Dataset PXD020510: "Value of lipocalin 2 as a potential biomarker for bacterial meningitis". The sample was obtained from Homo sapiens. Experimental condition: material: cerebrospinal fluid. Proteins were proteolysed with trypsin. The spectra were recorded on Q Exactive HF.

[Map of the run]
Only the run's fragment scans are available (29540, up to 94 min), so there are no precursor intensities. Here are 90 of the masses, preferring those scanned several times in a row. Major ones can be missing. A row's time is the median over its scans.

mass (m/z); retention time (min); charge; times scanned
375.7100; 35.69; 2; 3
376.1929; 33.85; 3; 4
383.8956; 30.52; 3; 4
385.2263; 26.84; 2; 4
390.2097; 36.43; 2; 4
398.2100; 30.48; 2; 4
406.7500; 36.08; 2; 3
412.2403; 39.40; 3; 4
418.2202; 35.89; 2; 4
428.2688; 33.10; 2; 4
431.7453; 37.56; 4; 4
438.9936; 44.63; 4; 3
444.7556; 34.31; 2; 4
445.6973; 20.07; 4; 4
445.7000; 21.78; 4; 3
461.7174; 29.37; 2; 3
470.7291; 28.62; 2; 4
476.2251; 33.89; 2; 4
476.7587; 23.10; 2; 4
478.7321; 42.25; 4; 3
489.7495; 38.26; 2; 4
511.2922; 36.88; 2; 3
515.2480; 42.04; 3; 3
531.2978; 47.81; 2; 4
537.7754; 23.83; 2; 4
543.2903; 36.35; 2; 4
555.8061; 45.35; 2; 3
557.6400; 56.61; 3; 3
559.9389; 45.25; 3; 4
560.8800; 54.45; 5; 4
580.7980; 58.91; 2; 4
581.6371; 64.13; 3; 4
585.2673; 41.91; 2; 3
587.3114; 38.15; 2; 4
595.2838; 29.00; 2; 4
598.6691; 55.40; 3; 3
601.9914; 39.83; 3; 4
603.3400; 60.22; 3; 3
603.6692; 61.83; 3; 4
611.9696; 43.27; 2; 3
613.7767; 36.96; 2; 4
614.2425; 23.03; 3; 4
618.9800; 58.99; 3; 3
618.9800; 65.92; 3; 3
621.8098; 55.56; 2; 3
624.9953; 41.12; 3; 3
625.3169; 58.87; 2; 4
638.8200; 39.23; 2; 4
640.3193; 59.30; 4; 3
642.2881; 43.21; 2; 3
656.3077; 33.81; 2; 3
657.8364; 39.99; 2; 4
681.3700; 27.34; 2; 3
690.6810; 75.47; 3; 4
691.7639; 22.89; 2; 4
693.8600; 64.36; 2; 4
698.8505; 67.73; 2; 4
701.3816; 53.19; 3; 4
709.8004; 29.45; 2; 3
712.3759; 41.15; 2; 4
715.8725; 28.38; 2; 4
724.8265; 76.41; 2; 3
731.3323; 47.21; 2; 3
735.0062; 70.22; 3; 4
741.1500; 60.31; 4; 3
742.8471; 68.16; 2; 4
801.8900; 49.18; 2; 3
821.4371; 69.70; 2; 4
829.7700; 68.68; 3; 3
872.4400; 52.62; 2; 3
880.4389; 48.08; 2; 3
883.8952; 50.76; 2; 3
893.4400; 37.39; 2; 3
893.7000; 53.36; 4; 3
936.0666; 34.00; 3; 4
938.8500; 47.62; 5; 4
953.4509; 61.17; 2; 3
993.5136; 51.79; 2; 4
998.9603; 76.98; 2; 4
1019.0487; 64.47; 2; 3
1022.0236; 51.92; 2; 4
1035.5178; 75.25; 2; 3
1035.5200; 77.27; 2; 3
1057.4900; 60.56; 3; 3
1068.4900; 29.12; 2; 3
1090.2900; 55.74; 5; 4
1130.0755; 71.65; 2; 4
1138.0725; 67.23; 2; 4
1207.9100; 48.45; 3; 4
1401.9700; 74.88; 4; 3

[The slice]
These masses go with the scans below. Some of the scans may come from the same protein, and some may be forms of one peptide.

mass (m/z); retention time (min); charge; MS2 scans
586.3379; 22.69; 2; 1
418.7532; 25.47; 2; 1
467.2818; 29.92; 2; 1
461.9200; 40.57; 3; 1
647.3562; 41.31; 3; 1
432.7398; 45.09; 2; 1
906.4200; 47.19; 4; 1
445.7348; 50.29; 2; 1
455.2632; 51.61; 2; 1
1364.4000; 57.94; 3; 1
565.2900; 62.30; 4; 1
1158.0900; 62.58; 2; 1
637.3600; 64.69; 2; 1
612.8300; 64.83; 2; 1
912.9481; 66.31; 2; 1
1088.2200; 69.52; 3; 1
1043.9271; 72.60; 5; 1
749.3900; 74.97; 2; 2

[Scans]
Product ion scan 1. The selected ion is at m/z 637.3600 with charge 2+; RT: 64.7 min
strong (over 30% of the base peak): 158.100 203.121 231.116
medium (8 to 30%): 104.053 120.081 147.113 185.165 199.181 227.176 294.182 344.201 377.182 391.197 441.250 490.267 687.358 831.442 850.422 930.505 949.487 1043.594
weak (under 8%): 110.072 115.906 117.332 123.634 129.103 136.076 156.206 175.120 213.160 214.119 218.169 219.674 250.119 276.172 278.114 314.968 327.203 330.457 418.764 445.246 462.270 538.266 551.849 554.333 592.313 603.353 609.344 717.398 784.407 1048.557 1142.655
Interpreted peaks: y1 +K = 147.113 | y2 +F = 294.182 | y3 +F = 441.250 | y4 +I = 554.333 | y5 +Y = 717.398 | y6 +N = 831.442 | y7 +V = 930.505 | y8 +L = 1043.594 | y9 +V = 1142.655 | b2 +MV = 231.116 | b3 +L = 344.201 | y1-H2O = 129.103 | y2-H2O = 276.172 | a2 = 203.121 | internal VL-CO = 185.165 | internal VL = 213.160 | internal VN = 214.119 | internal NY-CO = 250.119 | internal NY = 278.114 | internal LVN = 327.203 | internal VNY = 377.182 | internal NYI = 391.197 | internal LVNY = 490.267 | internal NYIF = 538.266 | immonium M = 104.053 | immonium F = 120.081 | immonium Y = 136.076
Suggested sequence: MVLVNYIFFK
Assignment confidence: 99%
Protein: Alpha-1-antichymotrypsin (SERPINA3, P01011)

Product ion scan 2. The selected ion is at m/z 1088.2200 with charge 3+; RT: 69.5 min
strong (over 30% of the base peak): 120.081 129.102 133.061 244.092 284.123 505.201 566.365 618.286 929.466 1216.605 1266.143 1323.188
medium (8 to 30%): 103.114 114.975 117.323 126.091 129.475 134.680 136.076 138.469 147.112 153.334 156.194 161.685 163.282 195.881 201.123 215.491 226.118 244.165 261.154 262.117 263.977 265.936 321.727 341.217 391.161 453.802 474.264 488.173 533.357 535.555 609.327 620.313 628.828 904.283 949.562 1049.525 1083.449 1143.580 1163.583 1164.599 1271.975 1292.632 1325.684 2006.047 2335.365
Interpreted peaks: y1 +K = 147.112 | y2 +N = 261.154 | y4 +NV = 474.264 | y9 = 929.466 | y22^2 = 1216.605 | y23^2 +V = 1266.143 | b2 +DQ = 244.092 | b3 +F = 391.161 | b4 +N = 505.201 | b5 +L = 618.286 | y1-H2O = 129.102 | b4-NH3 = 488.173 | internal SL = 201.123 | internal FN = 262.117 | internal NLI = 341.217 | immonium F = 120.081
Suggested sequence: DQFNLIVFSTEATQWRPSLVPASAENVNK via the M+1 peak
Assignment confidence: 80%
Protein: Inter-alpha-trypsin inhibitor heavy chain H4 (ITIH4, Q14624), if the peptide is right

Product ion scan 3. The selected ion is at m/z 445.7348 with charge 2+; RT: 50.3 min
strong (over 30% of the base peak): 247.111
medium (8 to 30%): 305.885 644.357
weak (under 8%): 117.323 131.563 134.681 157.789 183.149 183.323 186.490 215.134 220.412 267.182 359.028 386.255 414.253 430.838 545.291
Interpreted peaks: y2 +PM = 247.111 | b3 +KWV = 414.253 | b4 +M = 545.291 | b5 +V = 644.357 | a3 = 386.255
Suggested sequence: KWVMVPM
Assignment confidence: 85%
Protein: Alpha-1-antichymotrypsin (SERPINA3, P01011)

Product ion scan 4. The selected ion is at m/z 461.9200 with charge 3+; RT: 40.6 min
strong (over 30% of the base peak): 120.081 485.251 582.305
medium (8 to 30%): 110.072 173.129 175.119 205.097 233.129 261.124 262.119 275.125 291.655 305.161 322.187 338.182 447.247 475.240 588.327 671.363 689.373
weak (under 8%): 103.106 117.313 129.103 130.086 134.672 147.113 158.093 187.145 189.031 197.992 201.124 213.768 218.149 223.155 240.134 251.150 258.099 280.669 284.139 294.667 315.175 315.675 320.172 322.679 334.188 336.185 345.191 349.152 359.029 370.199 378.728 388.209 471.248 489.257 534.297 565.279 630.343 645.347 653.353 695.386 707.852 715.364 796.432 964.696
Interpreted peaks: y1 +R = 175.119 | y2 +F = 322.187 | y3 +Y = 485.251 | y4 +P = 582.305 | y4^2 = 291.655 | y5 +I = 695.386 | y6 +T = 796.432 | b2 +SL = 201.124 | b3 +H = 338.182 | b4 +H = 475.240 | b5 +L = 588.327 | b5^2 = 294.667 | b6 +T = 689.373 | b6^2 = 345.191 | y1-NH3 = 158.093 | y2-NH3 = 305.161 | y4-NH3 = 565.279 | b3-H2O = 320.172 | b6-H2O = 671.363 | b6-H2O^2 = 336.185 | a2 = 173.129 | a4 = 447.247 | internal LH-CO = 223.155 | internal PY-CO = 233.129 | internal LH = 251.150 | internal PY = 261.124 | internal HH = 275.125 | internal LHH = 388.209 | internal HHLT = 489.257 | immonium H = 110.072 | immonium F = 120.081
Suggested sequence: SLHHLTIPYFR
Assignment confidence: 99%
Protein: Alpha-1-antichymotrypsin (SERPINA3, P01011)

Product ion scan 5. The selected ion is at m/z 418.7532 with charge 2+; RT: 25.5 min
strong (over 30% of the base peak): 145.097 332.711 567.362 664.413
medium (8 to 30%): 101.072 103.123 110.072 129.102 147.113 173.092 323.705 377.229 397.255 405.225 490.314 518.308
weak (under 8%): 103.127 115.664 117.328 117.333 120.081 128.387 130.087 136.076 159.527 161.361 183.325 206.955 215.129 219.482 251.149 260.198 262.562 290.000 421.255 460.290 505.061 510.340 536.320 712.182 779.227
Interpreted peaks: y1 +K = 147.113 | y2 +L = 260.198 | y3 +H = 397.255 | y4 +L = 510.340 | y5 +G = 567.362 | y6 +P = 664.413 | y6^2 = 332.711 | b2 +TA = 173.092 | y1-H2O = 129.102 | y1-NH3 = 130.087 | a2 = 145.097 | internal LH = 251.149 | internal PGLH = 405.225 | internal GLHL = 421.255 | internal PGLHL = 518.308 | immonium H = 110.072
Suggested sequence: TAPGLHLK
Assignment confidence: 99%
Protein: Angiotensinogen (AGT, P01019)

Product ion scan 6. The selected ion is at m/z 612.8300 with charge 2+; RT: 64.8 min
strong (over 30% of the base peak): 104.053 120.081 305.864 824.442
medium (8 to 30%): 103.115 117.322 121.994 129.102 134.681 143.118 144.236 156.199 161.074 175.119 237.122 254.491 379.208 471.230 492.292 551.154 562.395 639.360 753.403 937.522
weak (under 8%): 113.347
Interpreted peaks: y1 +R = 175.119 | y3 +GF = 379.208 | y4 +L = 492.292 | y5 +F = 639.360 | y6 +N = 753.403 | y7 +A = 824.442 | y8 +L = 937.522 | a2 = 129.102 | immonium M = 104.053 | immonium F = 120.081
Suggested sequence: VGMLANFLGFR
Assignment confidence: 99%
Protein: Angiotensinogen (AGT, P01019)

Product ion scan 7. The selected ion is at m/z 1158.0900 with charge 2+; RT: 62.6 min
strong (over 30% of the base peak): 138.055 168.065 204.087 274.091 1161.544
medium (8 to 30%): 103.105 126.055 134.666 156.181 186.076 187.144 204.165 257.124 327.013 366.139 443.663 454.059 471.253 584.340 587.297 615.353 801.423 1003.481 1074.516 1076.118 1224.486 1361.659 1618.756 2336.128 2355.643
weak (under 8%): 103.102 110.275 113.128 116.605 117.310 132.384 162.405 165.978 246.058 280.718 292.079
Interpreted peaks: y5 = 615.353 | y7 +AD = 801.423 | y9 +SD = 1003.481 | y10 +A = 1074.516 | y11 +S = 1161.544 | y13 +TV = 1361.659 | y15 +EQ = 1618.756 | b4 = 471.253 | b5 +L = 584.340 | a2 = 187.144
Suggested sequence: TIQQLLEQTVSASDADQQALR
Assignment confidence: 90%
Protein: Inter-alpha-trypsin inhibitor heavy chain H4 (ITIH4, Q14624)

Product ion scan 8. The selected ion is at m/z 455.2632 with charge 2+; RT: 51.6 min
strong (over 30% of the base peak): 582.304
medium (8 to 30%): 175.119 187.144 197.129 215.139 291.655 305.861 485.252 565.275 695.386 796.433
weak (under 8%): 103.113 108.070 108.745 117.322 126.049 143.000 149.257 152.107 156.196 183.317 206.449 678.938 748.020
Relative to scan 4, this peptide measures about 474.23 Da lighter. Shared peaks include scan 4's y1, y3, y4, y4^2, y5 and y6.
Interpreted peaks: y1 +R = 175.119 | y3 +YF = 485.252 | y4 +P = 582.304 | y4^2 = 291.655 | y5 +I = 695.386 | y6 +T = 796.433 | b2 +LT = 215.139 | y4-NH3 = 565.275 | b2-H2O = 197.129 | a2 = 187.144
Suggested sequence: LTIPYFR
Assignment confidence: 99%
Protein: Alpha-1-antichymotrypsin (SERPINA3, P01011)

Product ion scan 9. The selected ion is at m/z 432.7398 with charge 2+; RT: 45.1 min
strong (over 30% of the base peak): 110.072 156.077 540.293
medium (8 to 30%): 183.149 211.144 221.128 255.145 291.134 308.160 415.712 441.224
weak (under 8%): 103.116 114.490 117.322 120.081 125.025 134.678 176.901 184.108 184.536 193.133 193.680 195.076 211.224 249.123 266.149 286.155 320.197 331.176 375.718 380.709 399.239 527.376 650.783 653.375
Interpreted peaks: y1 +H = 156.077 | y2 +V = 255.145 | y3 +W = 441.224 | y4 +V = 540.293 | y5 +L = 653.375 | y6^2 +P = 375.718 | b2-NH3 = 195.076 | b3-NH3 = 308.160 | a2 = 184.108 | internal PL-CO = 183.149 | internal PL = 211.144 | internal VW = 286.155 | internal LVW = 399.239 | immonium H = 110.072
Suggested sequence: NPLVWVH
Assignment confidence: 99%
Protein: Inter-alpha-trypsin inhibitor heavy chain H4 (ITIH4, Q14624)

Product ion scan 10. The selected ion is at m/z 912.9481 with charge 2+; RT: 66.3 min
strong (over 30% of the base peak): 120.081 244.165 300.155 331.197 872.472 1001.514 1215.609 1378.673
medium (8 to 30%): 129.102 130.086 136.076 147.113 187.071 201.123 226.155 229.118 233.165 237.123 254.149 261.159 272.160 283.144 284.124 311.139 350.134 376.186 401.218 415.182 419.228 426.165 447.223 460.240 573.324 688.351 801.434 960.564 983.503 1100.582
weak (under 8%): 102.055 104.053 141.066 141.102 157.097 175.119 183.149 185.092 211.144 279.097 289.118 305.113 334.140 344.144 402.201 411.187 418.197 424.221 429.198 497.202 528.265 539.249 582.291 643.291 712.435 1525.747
Interpreted peaks: y1 +K = 147.113 | y2 +P = 244.165 | y3 +S = 331.197 | y4 +E = 460.240 | y5 +L = 573.324 | y6 +D = 688.351 | y7 +L = 801.434 | y8 +A = 872.472 | y9 +E = 1001.514 | y10 +V = 1100.582 | y11 +D = 1215.609 | y12 +Y = 1378.673 | y13 +F = 1525.747 | b2 +AD = 187.071 | b3 +L = 300.155 | b4 +F = 447.223 | y1-H2O = 129.102 | y1-NH3 = 130.086 | y2-H2O = 226.155 | y9-H2O = 983.503 | a3 = 272.160 | a4 = 419.228 | internal SP-CO = 157.097 | internal SP = 185.092 | internal DL-CO = 201.123 | internal DL = 229.118 | internal LF-CO = 233.165 | internal LF = 261.159 | internal YD = 279.097 | internal FY-CO = 283.144 | internal FY = 311.139 | internal DVE = 344.144 | internal DLF = 376.186 | internal DVEA = 415.182 | internal LFY = 424.221 | internal FYD = 426.165 | internal EALD = 429.198 | internal DLFY = 539.249 | immonium E = 102.055 | immonium F = 120.081 | immonium Y = 136.076
Suggested sequence: ADLFYDVEALDLESPK
Assignment confidence: 99%
Protein: Histidine-rich glycoprotein (HRG, P04196)

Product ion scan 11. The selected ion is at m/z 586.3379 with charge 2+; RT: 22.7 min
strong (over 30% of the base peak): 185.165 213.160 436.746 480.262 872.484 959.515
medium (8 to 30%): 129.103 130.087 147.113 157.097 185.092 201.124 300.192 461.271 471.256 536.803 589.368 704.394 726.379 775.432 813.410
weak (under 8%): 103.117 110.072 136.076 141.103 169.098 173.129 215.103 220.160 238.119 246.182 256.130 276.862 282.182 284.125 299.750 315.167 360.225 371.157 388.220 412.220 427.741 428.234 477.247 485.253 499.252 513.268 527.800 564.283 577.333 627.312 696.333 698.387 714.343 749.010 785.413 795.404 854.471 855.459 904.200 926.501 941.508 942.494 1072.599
Interpreted peaks: y1 +K = 147.113 | y2 +V = 246.182 | y3 +N = 360.225 | y4 +T = 461.271 | y5 +K = 589.368 | y6 +D = 704.394 | y7 +A = 775.432 | y7^2 = 388.220 | y8 +P = 872.484 | y8^2 = 436.746 | y9 +S = 959.515 | y9^2 = 480.262 | y10 +L = 1072.599 | y10^2 = 536.803 | b2 +VL = 213.160 | b3 +S = 300.192 | b9 = 926.501 | y1-H2O = 129.103 | y1-NH3 = 130.087 | y8-H2O = 854.471 | y8-NH3 = 855.459 | y8-H2O^2 = 427.741 | y8-NH3^2 = 428.234 | y9-H2O = 941.508 | y9-NH3 = 942.494 | y9-H2O^2 = 471.256 | y10-H2O^2 = 527.800 | b3-H2O = 282.182 | a2 = 185.165 | precursor-H2O^2 = 577.333 | internal PA-CO = 141.103 | internal SP-CO = 157.097 | internal PA = 169.098 | internal LS-CO = 173.129 | internal SP = 185.092 | internal LS = 201.124 | internal SPA-H2O = 238.119 | internal SPA = 256.130 | internal PAD = 284.125 | internal ADK = 315.167 | internal SPAD = 371.157 | internal PADK = 412.220 | internal PADKT = 513.268 | internal PADKTN = 627.312
Suggested sequence: VLSPADKTNVK
Assignment confidence: 99%
Protein: Hemoglobin subunit alpha (HBA1, P69905) (or a close relative)

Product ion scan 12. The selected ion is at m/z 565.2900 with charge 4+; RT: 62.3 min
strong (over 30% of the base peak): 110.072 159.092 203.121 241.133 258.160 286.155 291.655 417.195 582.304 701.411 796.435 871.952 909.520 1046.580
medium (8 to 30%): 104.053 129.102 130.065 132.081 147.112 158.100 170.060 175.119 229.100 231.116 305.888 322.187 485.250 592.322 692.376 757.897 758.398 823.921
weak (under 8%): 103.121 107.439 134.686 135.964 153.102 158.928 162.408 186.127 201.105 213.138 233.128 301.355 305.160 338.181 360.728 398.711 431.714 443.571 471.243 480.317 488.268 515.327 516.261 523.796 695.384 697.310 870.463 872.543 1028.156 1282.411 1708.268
Against scan 4, this peptide measures about 874.39 Da heavier. Shared peaks include that scan's y1, y2, y3, y4, y4^2, y5 and y6.
Interpreted peaks: y1 +R = 175.119 | y2 +F = 322.187 | y3 +Y = 485.250 | y4 +P = 582.304 | y4^2 = 291.655 | y5 +I = 695.384 | y6 +T = 796.435 | y7 +L = 909.520 | y8 +H = 1046.580 | y8^2 = 523.796 | y9^2 +H = 592.322 | y11^2 +SL = 692.376 | y12^2 +M = 757.897 | y14^2 +PM = 871.952 | b2 +WV = 286.155 | b3 +M = 417.195 | b4 +V = 516.261 | y2-NH3 = 305.160 | a2 = 258.160 | a4 = 488.268 | internal PM-CO = 201.105 | internal VM-CO = 203.121 | internal PM = 229.100 | internal VM = 231.116 | internal SLH = 338.181 | immonium M = 104.053 | immonium H = 110.072 | immonium W = 159.092 | y12^2 isotope = 758.398
Suggested sequence: WVMVPMMSLHHLTIPYFR
Assignment confidence: 99%
Protein: Alpha-1-antichymotrypsin (SERPINA3, P01011)

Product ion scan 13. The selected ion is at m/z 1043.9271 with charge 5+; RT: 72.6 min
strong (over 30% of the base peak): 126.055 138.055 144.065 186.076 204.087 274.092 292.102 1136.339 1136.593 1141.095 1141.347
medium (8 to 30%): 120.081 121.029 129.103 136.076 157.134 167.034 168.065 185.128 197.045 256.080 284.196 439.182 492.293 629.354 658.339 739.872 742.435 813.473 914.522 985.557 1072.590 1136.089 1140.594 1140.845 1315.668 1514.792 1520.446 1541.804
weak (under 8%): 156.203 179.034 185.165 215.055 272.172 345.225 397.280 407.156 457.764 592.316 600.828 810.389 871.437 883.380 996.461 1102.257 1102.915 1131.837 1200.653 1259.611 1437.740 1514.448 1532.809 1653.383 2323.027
Interpreted peaks: nothing assigned
Suggested sequence: none found

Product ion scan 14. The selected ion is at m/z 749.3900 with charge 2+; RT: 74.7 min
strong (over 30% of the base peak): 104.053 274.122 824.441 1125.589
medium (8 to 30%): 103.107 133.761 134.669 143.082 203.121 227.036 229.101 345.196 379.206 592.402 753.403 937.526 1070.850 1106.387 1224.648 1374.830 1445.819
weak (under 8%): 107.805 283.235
Against scan 6, the neutral mass is about 273.12 Da heavier. Shared peaks include scan 6's y3, y6, y7 and y8.
Interpreted peaks: y3 +GFR = 379.206 | y6 +NFL = 753.403 | y7 +A = 824.441 | y8 +L = 937.526 | y10 +GM = 1125.589 | y11 +V = 1224.648 | b2 +AA = 143.082 | b3 +M = 274.122 | immonium M = 104.053
Suggested sequence: AAMVGMLANFLGFR
Assignment confidence: 99%
Protein: Angiotensinogen (AGT, P01019)

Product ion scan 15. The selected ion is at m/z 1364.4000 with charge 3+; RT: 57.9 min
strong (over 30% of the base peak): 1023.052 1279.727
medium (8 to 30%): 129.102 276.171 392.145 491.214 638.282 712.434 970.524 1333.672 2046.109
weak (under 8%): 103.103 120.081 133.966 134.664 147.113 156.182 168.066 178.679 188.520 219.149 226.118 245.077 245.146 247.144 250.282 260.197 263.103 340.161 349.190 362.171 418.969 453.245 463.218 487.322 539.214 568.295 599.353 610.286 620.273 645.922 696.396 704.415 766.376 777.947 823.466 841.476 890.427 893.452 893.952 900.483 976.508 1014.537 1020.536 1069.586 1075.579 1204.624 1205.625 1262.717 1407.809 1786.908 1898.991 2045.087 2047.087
Interpreted peaks: nothing assigned
Suggested sequence: unidentified

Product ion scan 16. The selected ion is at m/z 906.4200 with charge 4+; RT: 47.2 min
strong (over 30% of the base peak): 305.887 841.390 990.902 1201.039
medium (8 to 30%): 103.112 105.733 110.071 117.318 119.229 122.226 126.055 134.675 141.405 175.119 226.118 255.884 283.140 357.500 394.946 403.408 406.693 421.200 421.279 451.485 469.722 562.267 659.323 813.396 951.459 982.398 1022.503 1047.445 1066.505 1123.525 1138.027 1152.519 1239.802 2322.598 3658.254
Interpreted peaks: y1 +R = 175.119 | y9 = 951.459 | y10 +A = 1022.503 | b8 = 841.390 | b8^2 = 421.200 | b9^2 +P = 469.722 | b10 +Q = 1066.505 | b11 +G = 1123.525 | b11^2 = 562.267 | b13^2 +PP = 659.323 | a8 = 813.396 | internal PQG = 283.140 | internal PPLL = 421.279 | immonium H = 110.071
Suggested sequence: DHSHGPPLPQGPPPLLPMSCSSCQHATFGTNGAQR
Assignment confidence: 60%
Protein: Histidine-rich glycoprotein (HRG, P04196), if the peptide is right

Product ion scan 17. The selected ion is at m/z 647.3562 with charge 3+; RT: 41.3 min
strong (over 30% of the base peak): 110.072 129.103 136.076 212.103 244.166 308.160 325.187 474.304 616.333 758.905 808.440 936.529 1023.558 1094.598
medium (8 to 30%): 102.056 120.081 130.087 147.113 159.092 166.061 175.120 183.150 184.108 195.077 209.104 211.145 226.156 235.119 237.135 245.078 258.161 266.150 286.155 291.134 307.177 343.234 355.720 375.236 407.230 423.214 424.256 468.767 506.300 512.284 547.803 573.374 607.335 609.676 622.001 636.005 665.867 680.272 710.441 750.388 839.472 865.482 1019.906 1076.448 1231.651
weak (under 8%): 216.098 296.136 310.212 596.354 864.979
Interpreted peaks: y1 +R = 175.120 | y3 +VT = 375.236 | y4 +V = 474.304 | y5 +V = 573.374 | y6^2 +H = 355.720 | y7 +E = 839.472 | y8 +P = 936.529 | y8^2 = 468.767 | y9 +S = 1023.558 | y9^2 = 512.284 | y10 +A = 1094.598 | y10^2 = 547.803 | y11 +H = 1231.651 | y11^2 = 616.333 | y12^2 +V = 665.867 | y13^2 +W = 758.905 | y14^2 +V = 808.440 | y15^2 +L = 864.979 | b2 +NP = 212.103 | b3 +L = 325.187 | b4 +V = 424.256 | y13-NH3^2 = 750.388 | b2-NH3 = 195.077 | b3-H2O = 307.177 | b3-NH3 = 308.160 | b4-NH3 = 407.230 | a2 = 184.108 | internal PL-CO = 183.150 | internal HA = 209.104 | internal PL = 211.145 | internal VH = 237.135 | internal VW-CO = 258.161 | internal VW = 286.155 | internal HAS = 296.136 | internal PLV = 310.212 | internal WVH = 423.214 | immonium E = 102.056 | immonium H = 110.072 | immonium W = 159.092
Suggested sequence: NPLVWVHASPEHVVVTR
Assignment confidence: 99%
Protein: Inter-alpha-trypsin inhibitor heavy chain H4 (ITIH4, Q14624)

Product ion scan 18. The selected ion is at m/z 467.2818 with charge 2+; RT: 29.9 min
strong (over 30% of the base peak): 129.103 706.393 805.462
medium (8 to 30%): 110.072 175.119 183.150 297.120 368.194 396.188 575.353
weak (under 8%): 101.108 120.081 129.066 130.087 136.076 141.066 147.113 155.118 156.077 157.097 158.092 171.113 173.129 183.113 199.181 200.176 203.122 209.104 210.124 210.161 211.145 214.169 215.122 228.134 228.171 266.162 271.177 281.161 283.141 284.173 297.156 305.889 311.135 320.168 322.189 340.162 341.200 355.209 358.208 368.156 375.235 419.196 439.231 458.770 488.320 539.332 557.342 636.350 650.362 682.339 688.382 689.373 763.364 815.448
Interpreted peaks: y1 +R = 175.119 | y3 +SI = 375.235 | y4 +I = 488.320 | y5 +S = 575.353 | y6 +M = 706.393 | y7 +V = 805.462 | b2 +KV = 228.171 | y1-NH3 = 158.092 | y2-NH3 = 271.177 | y3-NH3 = 358.208 | y5-H2O = 557.342 | y6-H2O = 688.382 | y6-NH3 = 689.373 | b2-H2O = 210.161 | b2-NH3 = 211.145 | b3-H2O = 341.200 | a1 = 101.108 | a2 = 200.176 | precursor-NH3^2 = 458.770 | internal MSIS = 419.196
Suggested sequence: KVMSISIR
Assignment confidence: 99%
Protein: Macrophage colony-stimulating factor 1 receptor (CSF1R, P07333)

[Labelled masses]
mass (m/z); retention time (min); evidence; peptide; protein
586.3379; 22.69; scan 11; VLSPADKTNVK; HBA1 (or a close relative)
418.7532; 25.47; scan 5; TAPGLHLK; AGT
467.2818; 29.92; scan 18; KVMSISIR; CSF1R
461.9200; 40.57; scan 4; SLHHLTIPYFR; SERPINA3
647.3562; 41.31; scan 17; NPLVWVHASPEHVVVTR; ITIH4
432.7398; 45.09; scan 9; NPLVWVH; ITIH4
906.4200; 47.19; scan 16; DHSHGPPLPQGPPPLLPMSCSSCQHATFGTNGAQR (uncertain); HRG, if the peptide is right
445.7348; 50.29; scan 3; KWVMVPM; SERPINA3
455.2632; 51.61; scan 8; LTIPYFR; SERPINA3
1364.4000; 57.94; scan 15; unknown; -
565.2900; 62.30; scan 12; WVMVPMMSLHHLTIPYFR; SERPINA3
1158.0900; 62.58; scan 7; TIQQLLEQTVSASDADQQALR; ITIH4
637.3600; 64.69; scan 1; MVLVNYIFFK; SERPINA3
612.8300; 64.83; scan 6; VGMLANFLGFR; AGT
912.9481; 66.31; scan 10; ADLFYDVEALDLESPK; HRG
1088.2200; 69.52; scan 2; DQFNLIVFSTEATQWRPSLVPASAENVNK via the M+1 peak (uncertain); ITIH4, if the peptide is right
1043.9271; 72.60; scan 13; unknown; -
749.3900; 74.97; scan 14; AAMVGMLANFLGFR; AGT

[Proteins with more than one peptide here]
- Scans 1, 3, 4, 8 and 12: 5 peptides of Alpha-1-antichymotrypsin (SERPINA3, P01011). These scans cover residues 205-214 and 237-255 of its 423 residues.
- Scans 5, 6 and 14: 3 peptides of Angiotensinogen (AGT, P01019). These scans cover residues 94-107 and 204-211 of its 476 residues.
- Scans 7, 9 and 17: 3 peptides of Inter-alpha-trypsin inhibitor heavy chain H4 (ITIH4, Q14624). These scans cover residues 552-572 and 789-805 of its 930 residues. Scan 2 may belong here too.